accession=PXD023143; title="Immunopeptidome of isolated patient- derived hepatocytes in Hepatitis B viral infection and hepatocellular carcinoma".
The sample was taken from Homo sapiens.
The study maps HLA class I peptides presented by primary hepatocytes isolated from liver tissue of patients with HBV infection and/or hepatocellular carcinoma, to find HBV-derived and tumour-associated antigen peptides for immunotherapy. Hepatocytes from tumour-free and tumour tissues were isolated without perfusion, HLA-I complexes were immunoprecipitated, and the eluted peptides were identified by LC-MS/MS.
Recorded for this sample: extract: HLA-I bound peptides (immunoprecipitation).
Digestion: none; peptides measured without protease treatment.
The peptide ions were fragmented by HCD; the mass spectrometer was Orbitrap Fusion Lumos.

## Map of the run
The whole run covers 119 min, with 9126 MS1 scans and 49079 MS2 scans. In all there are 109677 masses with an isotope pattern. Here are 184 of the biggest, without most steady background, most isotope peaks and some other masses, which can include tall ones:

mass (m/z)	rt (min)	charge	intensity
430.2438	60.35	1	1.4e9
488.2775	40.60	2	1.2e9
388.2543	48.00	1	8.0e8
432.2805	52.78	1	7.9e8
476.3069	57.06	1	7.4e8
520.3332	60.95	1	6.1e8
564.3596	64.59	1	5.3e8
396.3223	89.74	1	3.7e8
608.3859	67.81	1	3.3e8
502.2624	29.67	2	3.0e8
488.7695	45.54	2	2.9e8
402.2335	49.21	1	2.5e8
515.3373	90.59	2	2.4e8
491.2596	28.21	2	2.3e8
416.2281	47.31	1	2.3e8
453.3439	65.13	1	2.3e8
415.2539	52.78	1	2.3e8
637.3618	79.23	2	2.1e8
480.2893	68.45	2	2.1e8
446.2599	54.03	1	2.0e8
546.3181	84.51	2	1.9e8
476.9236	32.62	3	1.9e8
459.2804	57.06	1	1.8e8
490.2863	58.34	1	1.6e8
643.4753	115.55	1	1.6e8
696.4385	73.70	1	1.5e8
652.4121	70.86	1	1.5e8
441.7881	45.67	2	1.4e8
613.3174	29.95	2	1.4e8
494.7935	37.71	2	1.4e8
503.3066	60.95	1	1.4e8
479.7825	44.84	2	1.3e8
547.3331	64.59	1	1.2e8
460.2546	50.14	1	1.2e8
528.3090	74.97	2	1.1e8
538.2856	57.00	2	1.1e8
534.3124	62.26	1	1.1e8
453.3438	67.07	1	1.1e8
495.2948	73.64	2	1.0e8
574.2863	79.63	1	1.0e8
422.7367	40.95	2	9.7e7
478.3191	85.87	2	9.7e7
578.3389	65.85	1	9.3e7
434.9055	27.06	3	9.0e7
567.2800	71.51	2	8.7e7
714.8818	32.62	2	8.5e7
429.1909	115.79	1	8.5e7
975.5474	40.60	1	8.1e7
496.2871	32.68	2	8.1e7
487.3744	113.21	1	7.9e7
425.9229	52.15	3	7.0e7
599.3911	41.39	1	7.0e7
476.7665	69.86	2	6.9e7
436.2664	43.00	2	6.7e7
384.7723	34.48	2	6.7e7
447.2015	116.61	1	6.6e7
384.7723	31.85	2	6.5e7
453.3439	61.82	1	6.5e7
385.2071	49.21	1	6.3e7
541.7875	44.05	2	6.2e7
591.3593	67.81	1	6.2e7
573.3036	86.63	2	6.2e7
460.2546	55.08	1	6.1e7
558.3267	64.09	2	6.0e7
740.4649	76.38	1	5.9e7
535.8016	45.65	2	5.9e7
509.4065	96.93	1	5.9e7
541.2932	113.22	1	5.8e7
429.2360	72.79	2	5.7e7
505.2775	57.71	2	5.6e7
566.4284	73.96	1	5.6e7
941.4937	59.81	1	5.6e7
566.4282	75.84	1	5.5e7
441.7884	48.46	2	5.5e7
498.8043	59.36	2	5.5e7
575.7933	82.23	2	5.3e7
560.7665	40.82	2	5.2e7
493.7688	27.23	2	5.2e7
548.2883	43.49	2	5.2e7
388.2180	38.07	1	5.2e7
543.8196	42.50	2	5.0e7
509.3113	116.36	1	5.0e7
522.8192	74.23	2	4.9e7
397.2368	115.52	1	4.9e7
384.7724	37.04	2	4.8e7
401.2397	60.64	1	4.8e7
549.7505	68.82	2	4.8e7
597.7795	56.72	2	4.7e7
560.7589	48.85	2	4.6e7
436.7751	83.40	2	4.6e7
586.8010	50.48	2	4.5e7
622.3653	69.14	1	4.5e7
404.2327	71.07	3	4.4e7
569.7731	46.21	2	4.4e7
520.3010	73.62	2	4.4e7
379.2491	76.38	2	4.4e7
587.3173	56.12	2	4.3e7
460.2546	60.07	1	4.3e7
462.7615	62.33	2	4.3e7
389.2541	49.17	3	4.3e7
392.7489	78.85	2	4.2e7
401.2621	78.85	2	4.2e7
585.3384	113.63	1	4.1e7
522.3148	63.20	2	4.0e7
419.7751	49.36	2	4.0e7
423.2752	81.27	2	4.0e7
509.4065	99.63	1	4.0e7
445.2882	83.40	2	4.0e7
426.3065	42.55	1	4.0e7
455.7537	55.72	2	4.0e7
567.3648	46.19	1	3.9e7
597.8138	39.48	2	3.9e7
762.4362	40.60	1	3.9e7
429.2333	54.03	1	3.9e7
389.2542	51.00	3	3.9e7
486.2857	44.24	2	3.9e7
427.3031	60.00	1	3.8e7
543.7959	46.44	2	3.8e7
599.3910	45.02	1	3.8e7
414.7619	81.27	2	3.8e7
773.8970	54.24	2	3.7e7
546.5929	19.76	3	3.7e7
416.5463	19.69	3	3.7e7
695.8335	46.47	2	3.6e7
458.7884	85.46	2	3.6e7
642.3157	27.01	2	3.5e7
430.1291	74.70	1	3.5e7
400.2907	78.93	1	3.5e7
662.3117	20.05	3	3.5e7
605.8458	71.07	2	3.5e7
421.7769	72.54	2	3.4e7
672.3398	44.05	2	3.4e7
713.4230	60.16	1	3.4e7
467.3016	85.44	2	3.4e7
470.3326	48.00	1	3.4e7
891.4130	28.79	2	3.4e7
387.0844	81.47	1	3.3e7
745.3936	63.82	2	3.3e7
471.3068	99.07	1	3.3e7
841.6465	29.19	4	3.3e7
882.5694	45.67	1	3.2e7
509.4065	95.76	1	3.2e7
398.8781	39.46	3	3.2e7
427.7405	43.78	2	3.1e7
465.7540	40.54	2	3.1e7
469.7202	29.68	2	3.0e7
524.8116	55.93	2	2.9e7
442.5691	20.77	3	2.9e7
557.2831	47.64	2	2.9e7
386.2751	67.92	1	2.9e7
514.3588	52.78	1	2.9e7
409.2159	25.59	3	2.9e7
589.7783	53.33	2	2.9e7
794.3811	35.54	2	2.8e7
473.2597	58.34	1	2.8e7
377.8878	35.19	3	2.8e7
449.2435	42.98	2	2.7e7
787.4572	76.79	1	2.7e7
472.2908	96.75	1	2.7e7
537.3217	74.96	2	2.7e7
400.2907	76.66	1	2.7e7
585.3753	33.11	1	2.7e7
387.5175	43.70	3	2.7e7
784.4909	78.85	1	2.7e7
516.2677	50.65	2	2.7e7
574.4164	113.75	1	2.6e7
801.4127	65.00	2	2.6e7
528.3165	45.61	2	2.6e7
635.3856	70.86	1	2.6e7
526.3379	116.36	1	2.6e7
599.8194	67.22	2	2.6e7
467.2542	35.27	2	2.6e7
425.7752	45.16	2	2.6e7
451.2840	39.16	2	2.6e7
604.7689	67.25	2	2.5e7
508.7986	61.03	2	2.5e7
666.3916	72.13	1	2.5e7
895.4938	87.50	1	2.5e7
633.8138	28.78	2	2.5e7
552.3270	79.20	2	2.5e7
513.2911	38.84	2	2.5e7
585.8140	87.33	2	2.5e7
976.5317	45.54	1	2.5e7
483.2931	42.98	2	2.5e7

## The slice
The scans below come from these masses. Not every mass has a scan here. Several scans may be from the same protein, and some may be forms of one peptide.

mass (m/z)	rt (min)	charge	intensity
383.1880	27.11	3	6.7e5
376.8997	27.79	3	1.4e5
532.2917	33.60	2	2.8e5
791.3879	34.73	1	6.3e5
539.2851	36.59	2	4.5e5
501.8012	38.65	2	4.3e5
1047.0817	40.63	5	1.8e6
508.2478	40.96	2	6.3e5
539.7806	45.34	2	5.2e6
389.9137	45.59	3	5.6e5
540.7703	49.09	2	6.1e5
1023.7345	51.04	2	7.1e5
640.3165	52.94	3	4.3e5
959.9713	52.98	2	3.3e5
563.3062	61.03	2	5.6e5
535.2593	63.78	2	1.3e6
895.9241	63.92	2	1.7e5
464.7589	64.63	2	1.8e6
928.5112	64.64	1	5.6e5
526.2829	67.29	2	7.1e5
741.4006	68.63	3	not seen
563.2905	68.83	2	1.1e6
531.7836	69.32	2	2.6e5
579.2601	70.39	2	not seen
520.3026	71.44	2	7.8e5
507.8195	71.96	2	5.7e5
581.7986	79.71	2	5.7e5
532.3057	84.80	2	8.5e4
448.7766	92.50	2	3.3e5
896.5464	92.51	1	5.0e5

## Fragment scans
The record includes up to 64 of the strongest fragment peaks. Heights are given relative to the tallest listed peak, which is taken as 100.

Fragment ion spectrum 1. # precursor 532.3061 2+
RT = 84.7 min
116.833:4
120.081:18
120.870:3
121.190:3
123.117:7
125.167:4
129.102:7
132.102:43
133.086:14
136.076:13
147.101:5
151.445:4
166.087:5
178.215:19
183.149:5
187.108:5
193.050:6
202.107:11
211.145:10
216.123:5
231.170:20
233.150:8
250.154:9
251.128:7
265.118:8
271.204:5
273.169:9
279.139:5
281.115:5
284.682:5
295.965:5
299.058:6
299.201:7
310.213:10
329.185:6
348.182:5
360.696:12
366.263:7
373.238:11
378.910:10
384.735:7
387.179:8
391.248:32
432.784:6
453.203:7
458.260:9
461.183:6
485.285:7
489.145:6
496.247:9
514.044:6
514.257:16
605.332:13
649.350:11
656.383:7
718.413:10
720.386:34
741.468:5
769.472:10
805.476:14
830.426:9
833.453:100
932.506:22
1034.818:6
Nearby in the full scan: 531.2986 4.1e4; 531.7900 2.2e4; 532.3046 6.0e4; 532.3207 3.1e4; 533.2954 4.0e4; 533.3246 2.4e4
Rank 1: KTLDFIDVL
How sure: 0.99
Protein: Cytochrome P450 4F2 (CYP4F2, P78329) (or a close relative)
Labelled peaks: 120.081 (F immonium); 132.102 (y1); 231.170 (y2); 458.260 (b4); 605.332 (b5); 718.413 (b6); 932.506 (b8)

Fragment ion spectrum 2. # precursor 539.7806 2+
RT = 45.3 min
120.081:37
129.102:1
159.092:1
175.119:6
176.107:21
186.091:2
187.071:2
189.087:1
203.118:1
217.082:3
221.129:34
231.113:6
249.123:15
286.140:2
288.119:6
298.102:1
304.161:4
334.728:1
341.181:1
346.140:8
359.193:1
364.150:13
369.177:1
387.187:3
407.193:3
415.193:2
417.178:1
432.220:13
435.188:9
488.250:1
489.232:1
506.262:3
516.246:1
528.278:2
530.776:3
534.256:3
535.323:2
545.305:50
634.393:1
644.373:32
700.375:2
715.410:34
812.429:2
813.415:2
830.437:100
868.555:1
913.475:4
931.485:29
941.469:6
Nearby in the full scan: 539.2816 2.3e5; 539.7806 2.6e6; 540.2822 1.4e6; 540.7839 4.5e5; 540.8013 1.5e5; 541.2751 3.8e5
Rank 1: FTDAVIQER
How sure: 0.99
Protein: Cytochrome P450 4F2 (CYP4F2, P78329) (or a close relative)
Labelled peaks: 120.081 (F immonium); 175.119 (y1); 187.071 (internal-DA); 189.087 (internal-TD-CO); 217.082 (internal-TD); 221.129 (a2); 231.113 (b2-H2O); 249.123 (b2); 286.140 (internal-DAV); 288.119 (internal-TDA); 304.161 (y2); 346.140 (b3-H2O); 364.150 (b3); 387.187 (internal-TDAV); 407.193 (a4); 415.193 (y3-NH3); 417.178 (b4-H2O); 432.220 (y3); 435.188 (b4); 506.262 (a5); 516.246 (b5-H2O); 528.278 (y4-NH3); 530.776 (prec-H2O²⁺); 534.256 (b5); 545.305 (y4); 644.373 (y5); 715.410 (y6); 812.429 (y7-H2O); 813.415 (y7-NH3); 830.437 (y7); 913.475 (y8-H2O); 931.485 (y8)

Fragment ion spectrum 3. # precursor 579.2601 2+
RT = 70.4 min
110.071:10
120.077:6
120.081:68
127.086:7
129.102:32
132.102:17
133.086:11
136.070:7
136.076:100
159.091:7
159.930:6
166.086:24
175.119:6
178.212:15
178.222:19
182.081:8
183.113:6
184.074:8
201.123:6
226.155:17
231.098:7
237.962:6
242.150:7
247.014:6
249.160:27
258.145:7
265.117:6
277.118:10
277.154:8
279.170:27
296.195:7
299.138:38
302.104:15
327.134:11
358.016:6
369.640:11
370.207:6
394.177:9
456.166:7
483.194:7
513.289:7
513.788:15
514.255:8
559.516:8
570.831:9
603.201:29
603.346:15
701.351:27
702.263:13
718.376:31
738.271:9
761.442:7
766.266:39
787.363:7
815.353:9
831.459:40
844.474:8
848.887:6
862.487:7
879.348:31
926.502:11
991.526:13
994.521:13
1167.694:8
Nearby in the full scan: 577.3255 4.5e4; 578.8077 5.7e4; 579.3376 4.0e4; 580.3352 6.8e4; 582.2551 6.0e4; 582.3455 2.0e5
Rank 1: CTM[Oxidation]HNYLFL
How sure: 0.65
Next best: another sequence or form (0.35)
Protein: Kelch domain-containing protein 7B (KLHDC7B, Q96G42), if the peptide is right
Labelled peaks: 110.071 (H immonium); 120.081 (F immonium); 132.102 (y1); 136.076 (Y immonium); 279.170 (y2); 302.104 (b5²⁺); 603.201 (b5); 702.263 (b6-CH4SO); 738.271 (a6); 766.266 (b6); 815.353 (b7-CH4SO); 879.348 (b7)

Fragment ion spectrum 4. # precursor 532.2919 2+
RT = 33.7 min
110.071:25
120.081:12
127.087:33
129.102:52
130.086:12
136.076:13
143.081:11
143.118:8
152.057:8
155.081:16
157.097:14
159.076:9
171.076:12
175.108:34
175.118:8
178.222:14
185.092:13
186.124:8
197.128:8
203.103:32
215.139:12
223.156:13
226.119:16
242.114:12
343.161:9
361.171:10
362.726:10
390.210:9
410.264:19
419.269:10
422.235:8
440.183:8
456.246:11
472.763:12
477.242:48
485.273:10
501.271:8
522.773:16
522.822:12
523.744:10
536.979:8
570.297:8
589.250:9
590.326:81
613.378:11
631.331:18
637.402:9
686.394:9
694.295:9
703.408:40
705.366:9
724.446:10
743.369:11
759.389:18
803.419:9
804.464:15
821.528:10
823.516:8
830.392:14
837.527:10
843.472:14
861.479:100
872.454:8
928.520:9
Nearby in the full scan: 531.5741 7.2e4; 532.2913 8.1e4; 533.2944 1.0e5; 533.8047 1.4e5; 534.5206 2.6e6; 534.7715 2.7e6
Rank 1: TTGTIISSQR
How sure: 0.99
Protein: Epoxide hydrolase 1 (EPHX1, P07099)
Labelled peaks: 159.076 (internal-TG); 175.108 (a2); 175.118 (y1); 185.092 (b2-H2O); 197.128 (internal-TI-H2O); 203.103 (b2); 215.139 (internal-TI); 242.114 (b3-H2O); 343.161 (b4-H2O); 361.171 (b4); 390.210 (y3); 422.235 (y8-H2O²⁺); 456.246 (b5-H2O); 472.763 (y9-H2O²⁺); 477.242 (y4); 590.326 (y5); 703.408 (y6); 804.464 (y7); 843.472 (y8-H2O); 861.479 (y8)

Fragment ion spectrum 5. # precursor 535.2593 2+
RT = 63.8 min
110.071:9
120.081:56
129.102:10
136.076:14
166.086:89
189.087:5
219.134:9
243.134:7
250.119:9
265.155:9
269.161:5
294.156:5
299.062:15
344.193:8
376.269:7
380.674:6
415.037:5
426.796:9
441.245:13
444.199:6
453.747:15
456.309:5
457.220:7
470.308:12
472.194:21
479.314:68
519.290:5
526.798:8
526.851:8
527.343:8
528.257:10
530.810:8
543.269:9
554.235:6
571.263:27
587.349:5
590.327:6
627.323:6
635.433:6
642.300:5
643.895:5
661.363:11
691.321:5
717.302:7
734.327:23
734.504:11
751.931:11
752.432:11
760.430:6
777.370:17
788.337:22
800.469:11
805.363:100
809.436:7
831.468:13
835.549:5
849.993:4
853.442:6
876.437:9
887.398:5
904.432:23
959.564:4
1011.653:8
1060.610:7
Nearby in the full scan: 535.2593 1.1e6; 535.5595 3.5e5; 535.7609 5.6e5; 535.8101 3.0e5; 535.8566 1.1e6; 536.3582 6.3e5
Rank 1: NYGHVYAVF
How sure: 0.99
Protein: Isocitrate dehydrogenase [NAD] subunit gamma, mitochondrial (IDH3G, P51553)
Labelled peaks: 110.071 (H immonium); 120.081 (F immonium); 136.076 (Y immonium); 166.086 (y1); 250.119 (a2); 265.155 (y2); 294.156 (internal-GHV); 444.199 (a4); 457.220 (internal-YGHV); 472.194 (b4); 543.269 (a5); 554.235 (b5-NH3); 571.263 (b5); 717.302 (b6-NH3); 734.327 (b6); 777.370 (a7); 788.337 (b7-NH3); 805.363 (b7); 876.437 (a8); 887.398 (b8-NH3); 904.432 (b8)

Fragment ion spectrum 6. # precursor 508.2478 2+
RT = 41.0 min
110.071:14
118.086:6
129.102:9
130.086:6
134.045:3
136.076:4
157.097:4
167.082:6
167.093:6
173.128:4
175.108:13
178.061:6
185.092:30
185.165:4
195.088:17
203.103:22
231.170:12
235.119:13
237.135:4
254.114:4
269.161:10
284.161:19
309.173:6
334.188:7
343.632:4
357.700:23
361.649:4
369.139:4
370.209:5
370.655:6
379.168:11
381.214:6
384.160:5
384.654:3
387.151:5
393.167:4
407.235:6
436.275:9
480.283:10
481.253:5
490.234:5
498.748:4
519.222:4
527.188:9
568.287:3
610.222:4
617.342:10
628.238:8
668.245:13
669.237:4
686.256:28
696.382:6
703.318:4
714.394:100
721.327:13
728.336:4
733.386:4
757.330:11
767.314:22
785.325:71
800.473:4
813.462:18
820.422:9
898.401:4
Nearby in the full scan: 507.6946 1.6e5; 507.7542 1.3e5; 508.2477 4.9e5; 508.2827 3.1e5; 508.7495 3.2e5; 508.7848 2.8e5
Rank 1: EHM[Oxidation]GTNVIV
How sure: 0.60
Next best: another sequence or form (0.40)
Protein: Hepatocyte nuclear factor 4-alpha (HNF4A, P41235), if the peptide is right
Labelled peaks: 110.071 (H immonium); 118.086 (y1); 231.170 (y2); 343.632 (b6²⁺); 384.160 (b7-H2O²⁺); 384.654 (b7-NH3²⁺); 393.167 (b7²⁺); 668.245 (b6-H2O); 669.237 (b6-NH3); 686.256 (b6); 721.327 (b7-CH4SO); 757.330 (a7); 767.314 (b7-H2O); 785.325 (b7); 898.401 (b8)

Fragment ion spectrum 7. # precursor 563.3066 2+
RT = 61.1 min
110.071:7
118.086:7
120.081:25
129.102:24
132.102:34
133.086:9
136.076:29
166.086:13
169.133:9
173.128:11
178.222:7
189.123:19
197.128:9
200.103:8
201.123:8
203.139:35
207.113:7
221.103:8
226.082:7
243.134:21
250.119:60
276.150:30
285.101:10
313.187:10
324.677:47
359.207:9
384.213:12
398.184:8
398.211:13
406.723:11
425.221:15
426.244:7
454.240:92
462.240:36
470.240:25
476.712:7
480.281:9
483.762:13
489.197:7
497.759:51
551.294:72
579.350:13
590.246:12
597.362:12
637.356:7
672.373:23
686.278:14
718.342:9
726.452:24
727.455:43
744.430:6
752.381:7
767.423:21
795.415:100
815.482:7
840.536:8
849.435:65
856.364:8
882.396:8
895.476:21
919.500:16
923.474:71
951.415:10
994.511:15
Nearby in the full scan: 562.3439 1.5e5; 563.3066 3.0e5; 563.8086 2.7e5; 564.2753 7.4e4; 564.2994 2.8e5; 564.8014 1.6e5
Rank 1: RPAEPPFQAL
How sure: 0.99
Protein: Uncharacterized protein C2orf72 (C2orf72, A6NCS6)
Labelled peaks: 120.081 (F immonium); 132.102 (y1); 200.103 (internal-QA); 203.139 (y2); 276.150 (b5²⁺); 313.187 (y3-H2O); 324.677 (b6²⁺); 398.211 (b7²⁺); 426.244 (a4); 454.240 (b4); 462.240 (b8²⁺); 470.240 (internal-PPFQ); 497.759 (b9²⁺); 551.294 (b5); 672.373 (y6); 767.423 (a7); 795.415 (b7); 895.476 (a8); 923.474 (b8); 994.511 (b9)

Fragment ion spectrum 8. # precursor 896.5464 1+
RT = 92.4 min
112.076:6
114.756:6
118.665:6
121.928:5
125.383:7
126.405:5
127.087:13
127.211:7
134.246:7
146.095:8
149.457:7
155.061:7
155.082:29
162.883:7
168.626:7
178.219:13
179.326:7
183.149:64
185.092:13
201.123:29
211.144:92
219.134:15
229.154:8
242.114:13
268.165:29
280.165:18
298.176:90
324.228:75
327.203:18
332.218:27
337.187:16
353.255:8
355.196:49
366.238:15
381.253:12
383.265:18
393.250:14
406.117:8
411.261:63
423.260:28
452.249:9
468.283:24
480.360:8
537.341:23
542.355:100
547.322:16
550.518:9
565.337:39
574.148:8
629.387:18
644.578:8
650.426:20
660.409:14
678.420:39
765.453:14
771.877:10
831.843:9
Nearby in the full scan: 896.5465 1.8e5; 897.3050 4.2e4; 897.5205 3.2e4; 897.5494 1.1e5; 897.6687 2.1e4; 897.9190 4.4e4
Rank 1: GPISPLLSL
How sure: 0.95
Protein: Cytochrome P450 4F2 (CYP4F2, P78329)
Labelled peaks: 127.087 (a2); 155.082 (b2); 201.123 (y2-H2O); 219.134 (y2); 268.165 (b3); 280.165 (internal-PIS-H2O); 298.176 (internal-PIS); 324.228 (internal-PLL); 327.203 (a4); 332.218 (y3); 337.187 (b4-H2O); 355.196 (b4); 411.261 (internal-ISPL); 452.249 (b5); 537.341 (a6); 542.355 (y5); 547.322 (b6-H2O); 565.337 (b6); 629.387 (y6); 650.426 (a7); 660.409 (b7-H2O); 678.420 (b7); 765.453 (b8)

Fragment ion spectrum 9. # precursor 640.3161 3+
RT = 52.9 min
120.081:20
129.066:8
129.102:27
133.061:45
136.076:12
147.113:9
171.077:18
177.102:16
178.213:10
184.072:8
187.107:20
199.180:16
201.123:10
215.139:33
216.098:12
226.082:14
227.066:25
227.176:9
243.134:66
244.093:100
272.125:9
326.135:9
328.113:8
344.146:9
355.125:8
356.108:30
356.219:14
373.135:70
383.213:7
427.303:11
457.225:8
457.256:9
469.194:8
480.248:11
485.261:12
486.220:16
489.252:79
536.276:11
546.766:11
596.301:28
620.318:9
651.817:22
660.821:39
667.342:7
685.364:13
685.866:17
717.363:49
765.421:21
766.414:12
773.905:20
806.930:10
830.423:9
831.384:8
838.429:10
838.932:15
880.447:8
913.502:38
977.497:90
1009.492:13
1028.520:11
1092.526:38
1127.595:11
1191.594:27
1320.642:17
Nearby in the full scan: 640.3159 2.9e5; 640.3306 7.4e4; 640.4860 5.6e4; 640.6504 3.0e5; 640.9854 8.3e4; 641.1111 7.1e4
Rank 1: DQEIIEVDPDTKEM[Oxidation]LK
How sure: 0.99
Protein: Small ribosomal subunit protein eS17 (RPS17, P08708)
Labelled peaks: 129.102 (y1-H2O); 147.113 (y1); 199.180 (internal-II-CO); 215.139 (internal-EI-CO); 216.098 (a2); 226.082 (b2-H2O); 227.066 (b2-NH3); 227.176 (internal-II); 243.134 (internal-EI); 244.093 (b2); 326.135 (internal-EVD-H2O); 328.113 (internal-DPD); 344.146 (internal-EVD); 355.125 (b3-H2O); 356.108 (b3-NH3); 356.219 (internal-EII); 373.135 (b3); 383.213 (y6²⁺); 457.256 (y8-CH4SO²⁺); 469.194 (b4-NH3); 480.248 (y8-H2O²⁺); 485.261 (internal-EIIE); 486.220 (b4); 489.252 (y8²⁺); 536.276 (y4); 546.766 (y9²⁺); 596.301 (y10²⁺); 651.817 (y11-H2O²⁺); 660.821 (y11²⁺); 685.364 (y12-CH4SO²⁺); 685.866 (y12-CH4SO²⁺ iso1); 717.363 (y12²⁺); 765.421 (y6); 773.905 (y13²⁺); 838.429 (y14²⁺); 838.932 (y14²⁺ iso1); 880.447 (y7); 913.502 (y8-CH4SO); 977.497 (y8); 1028.520 (y9-CH4SO); 1092.526 (y9); 1127.595 (y10-CH4SO); 1191.594 (y10); 1320.642 (y11)

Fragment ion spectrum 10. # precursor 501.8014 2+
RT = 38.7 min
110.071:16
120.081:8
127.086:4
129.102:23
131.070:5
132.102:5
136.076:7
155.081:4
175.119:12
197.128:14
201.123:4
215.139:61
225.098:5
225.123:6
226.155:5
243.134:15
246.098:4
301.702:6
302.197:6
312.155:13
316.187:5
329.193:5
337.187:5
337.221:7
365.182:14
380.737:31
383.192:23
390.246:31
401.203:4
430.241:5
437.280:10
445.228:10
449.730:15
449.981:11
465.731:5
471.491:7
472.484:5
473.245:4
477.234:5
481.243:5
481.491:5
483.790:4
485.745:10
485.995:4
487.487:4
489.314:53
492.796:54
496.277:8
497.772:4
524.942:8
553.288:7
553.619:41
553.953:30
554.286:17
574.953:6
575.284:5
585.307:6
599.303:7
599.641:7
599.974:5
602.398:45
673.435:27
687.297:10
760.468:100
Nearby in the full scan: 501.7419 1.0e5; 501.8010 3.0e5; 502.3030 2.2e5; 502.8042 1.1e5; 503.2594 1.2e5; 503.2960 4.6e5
Rank 1: ELSALVSKR
How sure: 0.99
Protein: Cytochrome P450 4F2 (CYP4F2, P78329)
Labelled peaks: 175.119 (y1); 201.123 (internal-LS); 215.139 (a2); 225.123 (b2-H2O); 243.134 (b2); 301.702 (y5²⁺); 312.155 (b3-H2O); 337.221 (y6²⁺); 380.737 (y7²⁺); 383.192 (b4-H2O); 390.246 (y3); 401.203 (b4); 437.280 (y8²⁺); 489.314 (y4); 492.796 (prec-H2O²⁺); 496.277 (b5-H2O); 602.398 (y5); 673.435 (y6); 760.468 (y7)

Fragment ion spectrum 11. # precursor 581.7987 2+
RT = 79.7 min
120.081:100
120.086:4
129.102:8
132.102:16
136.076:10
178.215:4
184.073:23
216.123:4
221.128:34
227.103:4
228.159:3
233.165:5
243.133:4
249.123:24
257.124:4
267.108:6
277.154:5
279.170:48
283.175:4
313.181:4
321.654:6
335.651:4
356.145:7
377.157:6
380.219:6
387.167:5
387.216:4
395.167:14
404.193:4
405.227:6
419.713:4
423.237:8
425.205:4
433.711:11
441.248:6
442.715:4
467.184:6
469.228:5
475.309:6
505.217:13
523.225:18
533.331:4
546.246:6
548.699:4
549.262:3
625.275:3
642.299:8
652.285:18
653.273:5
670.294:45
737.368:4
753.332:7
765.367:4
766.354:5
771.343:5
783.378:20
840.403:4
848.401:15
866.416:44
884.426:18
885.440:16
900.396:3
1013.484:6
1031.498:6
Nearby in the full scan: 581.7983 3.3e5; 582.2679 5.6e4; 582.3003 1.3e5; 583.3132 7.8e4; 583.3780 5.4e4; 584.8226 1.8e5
Rank 1: EHQQFITFL
How sure: 0.99
Protein: Glycerol-3-phosphate acyltransferase 1, mitochondrial (GPAM, Q9HCL2)
Labelled peaks: 120.081 (F immonium); 132.102 (y1); 221.128 (internal-TF-CO); 249.123 (internal-TF); 257.124 (internal-QQ); 267.108 (b2); 279.170 (y2); 335.651 (b5²⁺); 377.157 (b3-H2O); 380.219 (y3); 395.167 (b3); 404.193 (internal-QQF); 433.711 (b7-H2O²⁺); 442.715 (b7²⁺); 505.217 (b4-H2O); 523.225 (b4); 642.299 (a5); 652.285 (b5-H2O); 653.273 (b5-NH3); 670.294 (b5); 765.367 (b6-H2O); 766.354 (b6-NH3); 783.378 (b6); 866.416 (b7-H2O); 884.426 (b7); 1013.484 (b8-H2O); 1031.498 (b8)

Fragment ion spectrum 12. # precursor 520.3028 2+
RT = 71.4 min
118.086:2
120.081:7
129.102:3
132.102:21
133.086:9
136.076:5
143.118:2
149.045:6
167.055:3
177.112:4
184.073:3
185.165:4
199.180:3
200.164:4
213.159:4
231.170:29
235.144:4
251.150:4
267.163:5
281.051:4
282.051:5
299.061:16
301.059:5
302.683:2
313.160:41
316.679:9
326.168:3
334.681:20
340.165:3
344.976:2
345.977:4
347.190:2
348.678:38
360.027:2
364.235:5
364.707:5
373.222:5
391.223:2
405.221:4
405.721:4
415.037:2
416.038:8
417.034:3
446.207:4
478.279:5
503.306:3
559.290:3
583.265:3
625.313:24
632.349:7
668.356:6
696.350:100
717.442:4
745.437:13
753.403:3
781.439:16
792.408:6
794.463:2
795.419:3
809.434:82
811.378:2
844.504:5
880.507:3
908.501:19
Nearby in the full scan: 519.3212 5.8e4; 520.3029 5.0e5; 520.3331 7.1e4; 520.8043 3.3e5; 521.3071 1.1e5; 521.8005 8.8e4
Rank 1: LHLNM[Oxidation]ALVL
How sure: 0.99
Protein: Epoxide hydrolase 1 (EPHX1, P07099)
Labelled peaks: 132.102 (y1); 213.159 (y2-H2O); 231.170 (y2); 251.150 (b2); 313.160 (b5²⁺); 340.165 (b6-NH3²⁺); 348.678 (b6²⁺); 364.235 (b3); 405.221 (b7²⁺); 405.721 (b7²⁺ iso1); 446.207 (internal-LNM[Oxidation]A); 478.279 (b4); 625.313 (b5); 632.349 (b6-CH4SO); 668.356 (a6); 696.350 (b6); 745.437 (b7-CH4SO); 781.439 (a7); 792.408 (b7-NH3); 809.434 (b7); 844.504 (b8-CH4SO); 880.507 (a8); 908.501 (b8)

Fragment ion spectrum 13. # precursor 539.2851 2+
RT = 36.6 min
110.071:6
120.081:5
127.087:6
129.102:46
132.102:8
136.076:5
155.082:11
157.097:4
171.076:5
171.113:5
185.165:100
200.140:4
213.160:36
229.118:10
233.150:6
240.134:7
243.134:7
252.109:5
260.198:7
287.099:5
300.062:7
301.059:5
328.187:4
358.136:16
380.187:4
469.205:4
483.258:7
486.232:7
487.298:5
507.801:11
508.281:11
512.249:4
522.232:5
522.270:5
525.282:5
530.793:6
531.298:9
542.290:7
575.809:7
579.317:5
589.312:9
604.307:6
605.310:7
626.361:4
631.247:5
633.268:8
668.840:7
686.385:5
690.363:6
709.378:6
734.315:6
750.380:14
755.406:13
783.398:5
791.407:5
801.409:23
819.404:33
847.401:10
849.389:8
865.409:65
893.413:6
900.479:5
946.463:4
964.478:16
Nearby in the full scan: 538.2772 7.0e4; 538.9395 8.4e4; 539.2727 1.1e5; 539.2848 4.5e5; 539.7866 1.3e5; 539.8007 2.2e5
Rank 1: IVDGNAKM[Oxidation]TL
How sure: 0.99
Protein: Alpha-actinin-4 (ACTN4, O43707)
Labelled peaks: 132.102 (y1); 185.165 (a2); 200.140 (internal-AK); 213.160 (b2); 233.150 (y2); 287.099 (internal-DGN); 328.187 (b3); 358.136 (internal-DGNA); 380.187 (y3); 508.281 (y4); 579.317 (y5); 686.385 (y7-CH4SO); 750.380 (y7); 801.409 (y8-CH4SO); 847.401 (y8-H2O); 865.409 (y8); 900.479 (y9-CH4SO); 946.463 (b9); 964.478 (y9)

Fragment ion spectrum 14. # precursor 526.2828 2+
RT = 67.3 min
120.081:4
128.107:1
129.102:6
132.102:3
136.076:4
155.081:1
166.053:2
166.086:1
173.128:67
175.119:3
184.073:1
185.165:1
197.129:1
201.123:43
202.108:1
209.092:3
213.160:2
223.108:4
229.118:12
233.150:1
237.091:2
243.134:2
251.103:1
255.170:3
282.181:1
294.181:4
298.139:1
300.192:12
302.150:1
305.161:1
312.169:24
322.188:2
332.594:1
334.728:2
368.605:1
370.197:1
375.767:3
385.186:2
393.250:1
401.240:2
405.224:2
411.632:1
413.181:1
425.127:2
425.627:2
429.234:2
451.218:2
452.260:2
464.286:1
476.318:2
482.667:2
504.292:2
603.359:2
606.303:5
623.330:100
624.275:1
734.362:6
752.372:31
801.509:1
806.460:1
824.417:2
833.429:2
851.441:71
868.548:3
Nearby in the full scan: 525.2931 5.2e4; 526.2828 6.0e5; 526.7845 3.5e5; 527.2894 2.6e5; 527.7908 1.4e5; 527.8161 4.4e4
Rank 1: SIVEPGFFR
How sure: 0.99
Protein: Retinol dehydrogenase 5 (RDH5, Q92781)
Labelled peaks: 120.081 (F immonium); 155.081 (internal-PG); 173.128 (a2); 175.119 (y1); 185.165 (internal-IV-CO); 201.123 (b2); 213.160 (internal-IV); 229.118 (internal-VE); 282.181 (b3-H2O); 300.192 (b3); 302.150 (internal-PGF); 305.161 (y2-NH3); 312.169 (y5²⁺); 322.188 (y2); 401.240 (a4); 429.234 (b4); 606.303 (y5-NH3); 623.330 (y5); 734.362 (y6-H2O); 752.372 (y6); 833.429 (y7-H2O); 851.441 (y7)

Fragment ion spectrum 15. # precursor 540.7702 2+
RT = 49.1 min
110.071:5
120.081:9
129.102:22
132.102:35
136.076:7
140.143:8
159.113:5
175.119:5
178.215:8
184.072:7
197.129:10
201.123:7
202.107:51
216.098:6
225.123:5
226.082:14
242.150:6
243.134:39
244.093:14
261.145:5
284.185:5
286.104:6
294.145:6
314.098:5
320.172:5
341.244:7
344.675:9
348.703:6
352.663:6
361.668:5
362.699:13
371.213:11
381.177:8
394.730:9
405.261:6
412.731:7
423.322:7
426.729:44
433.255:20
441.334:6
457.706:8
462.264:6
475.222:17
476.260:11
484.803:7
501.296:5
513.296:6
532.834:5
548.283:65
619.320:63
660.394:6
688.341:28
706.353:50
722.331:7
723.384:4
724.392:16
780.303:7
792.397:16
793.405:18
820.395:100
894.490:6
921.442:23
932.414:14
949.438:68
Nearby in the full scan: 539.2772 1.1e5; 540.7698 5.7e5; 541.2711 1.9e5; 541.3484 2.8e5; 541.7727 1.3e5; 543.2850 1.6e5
Rank 1: RYLDASNEL
How sure: 0.99
Protein: Serine/threonine-protein kinase Nek4 (NEK4, P51957)
Labelled peaks: 132.102 (y1); 136.076 (Y immonium); 216.098 (internal-NE-CO); 226.082 (internal-NE-H2O); 243.134 (y2-H2O); 244.093 (internal-NE); 261.145 (y2); 320.172 (b2); 344.675 (b6-H2O²⁺); 405.261 (a3); 433.255 (b3); 475.222 (b8²⁺); 548.283 (b4); 619.320 (b5); 688.341 (b6-H2O); 706.353 (b6); 792.397 (a7); 820.395 (b7); 921.442 (a8); 932.414 (b8-NH3); 949.438 (b8)

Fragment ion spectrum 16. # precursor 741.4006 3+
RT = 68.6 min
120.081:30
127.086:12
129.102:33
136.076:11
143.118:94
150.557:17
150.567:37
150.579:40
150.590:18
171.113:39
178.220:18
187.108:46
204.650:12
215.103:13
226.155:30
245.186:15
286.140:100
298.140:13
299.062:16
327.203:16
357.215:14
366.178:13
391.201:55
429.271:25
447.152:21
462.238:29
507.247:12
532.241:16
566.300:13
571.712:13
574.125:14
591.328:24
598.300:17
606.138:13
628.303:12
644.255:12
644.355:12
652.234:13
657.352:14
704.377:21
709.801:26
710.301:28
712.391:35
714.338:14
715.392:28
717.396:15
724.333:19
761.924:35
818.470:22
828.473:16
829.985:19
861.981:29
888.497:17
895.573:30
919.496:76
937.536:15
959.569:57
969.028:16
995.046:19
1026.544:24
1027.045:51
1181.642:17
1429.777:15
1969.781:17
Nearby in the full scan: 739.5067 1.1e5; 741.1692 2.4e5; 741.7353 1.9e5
Rank 1: GLDVDSLVIEHIQVNKAPKM[Oxidation]
How sure: 0.99
Protein: Large ribosomal subunit protein uL22 (RPL17, P18621)
Labelled peaks: 143.118 (a2); 171.113 (b2); 286.140 (b3); 327.203 (y3-CH4SO); 391.201 (y3); 462.238 (y4); 591.328 (y10²⁺); 704.377 (y6); 712.391 (y12²⁺); 761.924 (y13²⁺); 818.470 (y14²⁺); 829.985 (y15-CH4SO²⁺); 861.981 (y15²⁺); 919.496 (y16²⁺); 969.028 (y17²⁺); 1026.544 (y18²⁺); 1027.045 (y18²⁺ iso1); 1181.642 (y10)

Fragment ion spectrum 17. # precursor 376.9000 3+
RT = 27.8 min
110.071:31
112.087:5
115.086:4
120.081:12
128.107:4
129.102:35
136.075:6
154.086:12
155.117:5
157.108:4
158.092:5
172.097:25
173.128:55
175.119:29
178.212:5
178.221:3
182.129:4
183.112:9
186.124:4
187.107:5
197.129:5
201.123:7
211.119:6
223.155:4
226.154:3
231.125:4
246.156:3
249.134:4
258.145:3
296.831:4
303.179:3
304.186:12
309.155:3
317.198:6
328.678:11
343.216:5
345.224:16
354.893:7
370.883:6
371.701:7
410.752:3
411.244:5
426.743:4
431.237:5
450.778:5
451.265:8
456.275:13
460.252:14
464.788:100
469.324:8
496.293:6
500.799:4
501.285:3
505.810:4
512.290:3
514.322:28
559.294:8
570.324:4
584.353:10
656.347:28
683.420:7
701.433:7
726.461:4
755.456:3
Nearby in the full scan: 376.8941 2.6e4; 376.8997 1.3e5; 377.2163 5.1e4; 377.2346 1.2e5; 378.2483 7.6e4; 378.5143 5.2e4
Rank 1: TVARLKDVAR
How sure: 0.99
Protein: E3 ubiquitin-protein ligase HERC2 (HERC2, O95714)
Labelled peaks: 112.087 (R-NH3 immonium); 157.108 (y1-H2O); 158.092 (y1-NH3); 173.128 (a2); 175.119 (y1); 183.112 (b2-H2O); 201.123 (b2); 246.156 (y2); 343.216 (y9³⁺); 345.224 (y3); 456.275 (y8-NH3²⁺); 460.252 (y4); 464.788 (y8²⁺); 469.324 (internal-ARLK); 505.810 (y9-NH3²⁺); 514.322 (y9²⁺); 683.420 (y6-H2O); 701.433 (y6)

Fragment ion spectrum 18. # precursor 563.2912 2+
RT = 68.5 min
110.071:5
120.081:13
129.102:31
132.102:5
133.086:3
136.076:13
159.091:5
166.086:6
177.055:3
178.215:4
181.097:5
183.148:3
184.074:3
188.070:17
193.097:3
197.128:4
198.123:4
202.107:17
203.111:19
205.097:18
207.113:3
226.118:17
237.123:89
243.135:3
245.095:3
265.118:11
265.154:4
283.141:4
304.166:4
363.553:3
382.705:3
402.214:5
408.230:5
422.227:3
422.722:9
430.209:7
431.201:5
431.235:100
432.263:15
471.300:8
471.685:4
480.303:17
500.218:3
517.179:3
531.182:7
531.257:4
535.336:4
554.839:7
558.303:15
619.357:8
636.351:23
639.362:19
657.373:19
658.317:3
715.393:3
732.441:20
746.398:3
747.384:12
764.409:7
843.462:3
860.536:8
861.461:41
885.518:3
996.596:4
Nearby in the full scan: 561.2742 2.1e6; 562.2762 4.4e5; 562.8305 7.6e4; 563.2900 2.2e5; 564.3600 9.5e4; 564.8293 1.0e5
Rank 1: TYPQGFKVW
How sure: 0.99
Protein: Cytochrome P450 4F2 (CYP4F2, P78329)
Labelled peaks: 120.081 (F immonium); 136.076 (Y immonium); 159.091 (W immonium); 198.123 (internal-PQ-CO); 205.097 (y1); 226.118 (internal-PQ); 237.123 (a2); 265.118 (b2); 283.141 (internal-PQG); 304.166 (y2); 382.705 (y6²⁺); 422.722 (y7-NH3²⁺); 430.209 (internal-PQGF); 431.235 (y7²⁺); 432.263 (y3); 558.303 (internal-PQGFK); 636.351 (y5); 657.373 (internal-PQGFKV); 747.384 (y6-NH3); 764.409 (y6); 861.461 (y7)

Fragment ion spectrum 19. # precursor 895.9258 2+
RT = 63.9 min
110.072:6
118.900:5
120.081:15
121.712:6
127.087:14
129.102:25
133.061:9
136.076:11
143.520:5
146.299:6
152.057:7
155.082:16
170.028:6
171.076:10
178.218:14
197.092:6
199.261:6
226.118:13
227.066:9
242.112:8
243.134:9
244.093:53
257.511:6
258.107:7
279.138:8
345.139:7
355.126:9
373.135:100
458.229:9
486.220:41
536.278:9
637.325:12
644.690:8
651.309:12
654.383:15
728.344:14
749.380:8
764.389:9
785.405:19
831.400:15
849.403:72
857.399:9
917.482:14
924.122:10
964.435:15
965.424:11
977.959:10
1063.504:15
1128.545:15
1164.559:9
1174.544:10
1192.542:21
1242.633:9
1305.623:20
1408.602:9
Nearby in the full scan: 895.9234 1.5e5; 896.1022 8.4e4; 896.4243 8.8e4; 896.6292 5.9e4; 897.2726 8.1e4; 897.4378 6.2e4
Relative to scan 9, the neutral mass is about 128.09 Da lighter. Recurring here: scan 9's b2, b3 and b4. Shifted by that mass: scan 9's y6 to 637.325 (y5 here), y8 to 849.403 (y7 here), y9 to 964.435 (y8 here), y10 to 1063.504 (y9 here), y11 to 1192.542 (y10 here).
Rank 1: DQEIIEVDPDTKEM[Oxidation]L
How sure: 0.99
Protein: Small ribosomal subunit protein eS17 (RPS17, P08708)
Labelled peaks: 227.066 (b2-NH3); 243.134 (internal-EI); 244.093 (b2); 258.107 (internal-QE); 279.138 (y2); 345.139 (a3); 355.126 (b3-H2O); 373.135 (b3); 486.220 (b4); 536.278 (y4); 637.325 (y5); 728.344 (b6); 785.405 (y7-CH4SO); 831.400 (y7-H2O); 849.403 (y7); 964.435 (y8); 1063.504 (y9); 1128.545 (y10-CH4SO); 1174.544 (y10-H2O); 1192.542 (y10); 1305.623 (y11)

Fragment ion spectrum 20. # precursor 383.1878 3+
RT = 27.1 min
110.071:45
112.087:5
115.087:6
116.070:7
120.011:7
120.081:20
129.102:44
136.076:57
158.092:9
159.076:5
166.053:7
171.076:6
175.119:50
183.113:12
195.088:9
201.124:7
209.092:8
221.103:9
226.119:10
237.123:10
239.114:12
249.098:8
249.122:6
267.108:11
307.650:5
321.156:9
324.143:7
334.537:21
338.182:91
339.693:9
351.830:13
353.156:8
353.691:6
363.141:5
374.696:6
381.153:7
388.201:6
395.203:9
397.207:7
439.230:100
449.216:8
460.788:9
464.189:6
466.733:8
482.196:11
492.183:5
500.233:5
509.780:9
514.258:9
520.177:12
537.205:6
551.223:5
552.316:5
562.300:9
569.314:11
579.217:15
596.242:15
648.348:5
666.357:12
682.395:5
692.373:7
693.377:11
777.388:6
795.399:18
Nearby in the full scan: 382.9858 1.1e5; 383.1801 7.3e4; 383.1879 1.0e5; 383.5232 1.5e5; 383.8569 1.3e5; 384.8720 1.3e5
Rank 1: NTHENLTYR
How sure: 0.99
Protein: Plectin (PLEC, Q15149)
Labelled peaks: 110.071 (H immonium); 112.087 (R-NH3 immonium); 136.076 (Y immonium); 158.092 (y1-NH3); 175.119 (y1); 221.103 (internal-TH-H2O); 239.114 (internal-TH); 249.098 (internal-HE-H2O); 267.108 (internal-HE); 321.156 (y2-NH3); 338.182 (y2); 353.156 (b3); 363.141 (internal-HEN-H2O); 381.153 (internal-HEN); 439.230 (y3); 464.189 (b4-H2O); 466.733 (y7²⁺); 482.196 (b4); 552.316 (y4); 579.217 (b5-NH3); 596.242 (b5); 648.348 (y5-H2O); 666.357 (y5); 777.388 (y6-H2O); 795.399 (y6)

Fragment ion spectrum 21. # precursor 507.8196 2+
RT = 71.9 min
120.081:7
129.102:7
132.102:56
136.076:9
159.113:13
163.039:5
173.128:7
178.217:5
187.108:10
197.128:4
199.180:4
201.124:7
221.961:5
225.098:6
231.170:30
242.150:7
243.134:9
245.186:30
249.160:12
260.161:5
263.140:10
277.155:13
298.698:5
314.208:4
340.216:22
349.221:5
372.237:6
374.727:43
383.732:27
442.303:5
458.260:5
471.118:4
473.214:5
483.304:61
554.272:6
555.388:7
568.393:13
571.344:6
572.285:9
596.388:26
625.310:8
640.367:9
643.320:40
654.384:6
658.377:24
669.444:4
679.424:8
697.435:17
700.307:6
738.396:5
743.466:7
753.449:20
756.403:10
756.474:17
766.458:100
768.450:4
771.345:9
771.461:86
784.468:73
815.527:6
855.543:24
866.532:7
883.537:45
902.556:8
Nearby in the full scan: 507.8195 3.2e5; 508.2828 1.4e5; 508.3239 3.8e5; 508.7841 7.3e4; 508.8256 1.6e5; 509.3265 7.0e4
Rank 1: RVINITSVL
How sure: 0.99
Protein: Retinol dehydrogenase 5 (RDH5, Q92781)
Labelled peaks: 132.102 (y1); 159.113 (internal-SV-CO); 187.108 (internal-SV); 231.170 (y2); 298.698 (b5²⁺); 340.216 (b6-H2O²⁺); 349.221 (b6²⁺); 383.732 (b7-H2O²⁺); 483.304 (b4); 568.393 (a5); 596.388 (b5); 669.444 (a6); 679.424 (b6-H2O); 697.435 (b6); 756.474 (a7); 766.458 (b7-H2O); 784.468 (b7); 855.543 (a8); 883.537 (b8)

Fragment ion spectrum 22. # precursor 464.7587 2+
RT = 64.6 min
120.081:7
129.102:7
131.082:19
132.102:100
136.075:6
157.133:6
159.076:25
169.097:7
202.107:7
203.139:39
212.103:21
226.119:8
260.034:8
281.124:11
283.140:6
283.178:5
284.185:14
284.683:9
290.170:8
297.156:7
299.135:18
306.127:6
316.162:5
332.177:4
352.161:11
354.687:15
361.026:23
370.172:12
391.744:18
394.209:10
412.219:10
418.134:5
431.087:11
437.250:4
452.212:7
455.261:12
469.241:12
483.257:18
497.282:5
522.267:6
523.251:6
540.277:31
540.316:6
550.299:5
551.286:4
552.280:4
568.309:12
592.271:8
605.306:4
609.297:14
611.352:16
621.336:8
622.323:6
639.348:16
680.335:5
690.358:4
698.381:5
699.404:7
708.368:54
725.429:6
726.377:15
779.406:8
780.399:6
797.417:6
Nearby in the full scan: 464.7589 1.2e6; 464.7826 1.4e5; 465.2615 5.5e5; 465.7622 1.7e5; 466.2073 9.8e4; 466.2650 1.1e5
Rank 1: APNSLGVSAL
How sure: 0.99
Protein: Hepatocyte nuclear factor 4-alpha (HNF4A, P41235)
Labelled peaks: 131.082 (internal-SA-CO); 132.102 (y1); 159.076 (internal-SA); 169.097 (b2); 203.139 (y2); 212.103 (internal-PN); 281.124 (internal-PNS-H2O); 283.140 (b3); 290.170 (y3); 299.135 (internal-PNS); 352.161 (b4-H2O); 370.172 (b4); 412.219 (internal-PNSL); 455.261 (a5); 469.241 (internal-PNSLG); 483.257 (b5); 522.267 (b6-H2O); 523.251 (b6-NH3); 540.277 (b6); 568.309 (internal-PNSLGV); 611.352 (a7); 621.336 (b7-H2O); 622.323 (b7-NH3); 639.348 (b7); 698.381 (a8); 708.368 (b8-H2O); 726.377 (b8); 779.406 (b9-H2O); 797.417 (b9)

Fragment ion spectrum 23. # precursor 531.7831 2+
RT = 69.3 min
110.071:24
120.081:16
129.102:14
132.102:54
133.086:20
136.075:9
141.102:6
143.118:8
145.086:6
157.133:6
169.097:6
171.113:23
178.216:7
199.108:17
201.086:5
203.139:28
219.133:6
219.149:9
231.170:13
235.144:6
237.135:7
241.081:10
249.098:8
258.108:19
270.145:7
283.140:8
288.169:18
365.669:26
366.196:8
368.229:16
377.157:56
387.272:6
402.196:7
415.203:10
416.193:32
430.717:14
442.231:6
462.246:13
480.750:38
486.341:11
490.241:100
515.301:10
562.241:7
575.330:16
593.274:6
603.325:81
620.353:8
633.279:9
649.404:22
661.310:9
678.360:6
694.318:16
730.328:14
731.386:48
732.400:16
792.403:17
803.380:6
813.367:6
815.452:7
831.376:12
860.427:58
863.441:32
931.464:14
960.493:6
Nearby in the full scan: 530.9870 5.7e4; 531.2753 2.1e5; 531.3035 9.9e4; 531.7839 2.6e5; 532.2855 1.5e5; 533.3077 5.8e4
Rank 1: [Gln->pyro-Glu]-QHQLIQEAL
How sure: 0.99
Protein: Alpha-actinin-4 (ACTN4, O43707)
Labelled peaks: 110.071 (H immonium); 132.102 (y1); 201.086 (internal-EA); 203.139 (y2); 249.098 (b2); 258.108 (internal-QE); 366.196 (b6²⁺); 377.157 (b3); 430.717 (b7²⁺); 442.231 (y4-H2O); 462.246 (a4); 490.241 (b4); 575.330 (a5); 603.325 (b5); 731.386 (b6); 860.427 (b7); 931.464 (b8)
Apparently also in the isolation window: TPANYFHVL [z=2] - 199.108 (b2); 231.170 (y2); 270.145 (b3); 368.229 (y3); 515.301 (y4); 678.360 (y5); 694.318 (b6); 792.403 (y6); 831.376 (b7); 863.441 (y7); 960.493 (y8)

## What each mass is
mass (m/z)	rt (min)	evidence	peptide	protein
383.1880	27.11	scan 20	NTHENLTYR	PLEC
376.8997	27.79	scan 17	TVARLKDVAR	HERC2
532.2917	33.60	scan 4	TTGTIISSQR	EPHX1
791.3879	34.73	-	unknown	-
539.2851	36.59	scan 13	IVDGNAKM[Oxidation]TL	ACTN4
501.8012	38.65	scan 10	ELSALVSKR	CYP4F2
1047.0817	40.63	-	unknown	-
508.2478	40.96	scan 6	EHM[Oxidation]GTNVIV (uncertain)	HNF4A, if the peptide is right
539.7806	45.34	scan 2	FTDAVIQER	CYP4F2 (or a close relative)
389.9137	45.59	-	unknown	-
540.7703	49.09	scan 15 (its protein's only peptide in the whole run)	RYLDASNEL	NEK4 (rests on one peptide)
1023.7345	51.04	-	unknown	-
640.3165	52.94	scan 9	DQEIIEVDPDTKEM[Oxidation]LK	RPS17
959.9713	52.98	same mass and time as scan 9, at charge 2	DQEIIEVDPDTKEM[Oxidation]LK	RPS17
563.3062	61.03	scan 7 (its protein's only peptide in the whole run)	RPAEPPFQAL	C2orf72 (rests on one peptide)
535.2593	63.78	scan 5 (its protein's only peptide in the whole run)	NYGHVYAVF	IDH3G (rests on one peptide)
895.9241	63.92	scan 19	DQEIIEVDPDTKEM[Oxidation]L	RPS17
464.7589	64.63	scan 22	APNSLGVSAL	HNF4A
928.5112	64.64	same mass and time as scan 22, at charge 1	APNSLGVSAL	HNF4A
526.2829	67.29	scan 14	SIVEPGFFR	RDH5
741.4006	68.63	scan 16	GLDVDSLVIEHIQVNKAPKM[Oxidation]	RPL17
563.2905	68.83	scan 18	TYPQGFKVW	CYP4F2
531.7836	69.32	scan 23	[Gln->pyro-Glu]-QHQLIQEAL	ACTN4
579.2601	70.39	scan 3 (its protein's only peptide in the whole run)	CTM[Oxidation]HNYLFL (uncertain)	KLHDC7B, if the peptide is right (rests on one peptide)
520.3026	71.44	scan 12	LHLNM[Oxidation]ALVL	EPHX1
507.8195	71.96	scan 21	RVINITSVL	RDH5
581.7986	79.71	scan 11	EHQQFITFL	GPAM
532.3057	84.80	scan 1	KTLDFIDVL	CYP4F2 (or a close relative)
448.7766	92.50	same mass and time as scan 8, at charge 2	GPISPLLSL	CYP4F2
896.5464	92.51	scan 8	GPISPLLSL	CYP4F2

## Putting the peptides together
- Scans 1, 2, 8, 10 and 18: 5 peptides of Cytochrome P450 4F2 (CYP4F2, P78329). These scans cover residues 83-91, 93-101, 227-235, 266-274 and 294-302 of its 520 residues. 2 of the peptides could also come from a close relative.
- Scans 4 and 12: 2 peptides of Epoxide hydrolase 1 (EPHX1, P07099). These scans cover residues 246-254 and 363-372 of its 455 residues.
- Scans 9 and 19: 2 peptides of Small ribosomal subunit protein eS17 (RPS17, P08708). These scans cover residues 92-107 of its 135 residues.
- Scans 13 and 23: 2 peptides of Alpha-actinin-4 (ACTN4, O43707). These scans cover residues 134-143 and 710-718 of its 911 residues.
- Scans 14 and 21: 2 peptides of Retinol dehydrogenase 5 (RDH5, Q92781). These scans cover residues 157-165 and 201-209 of its 318 residues.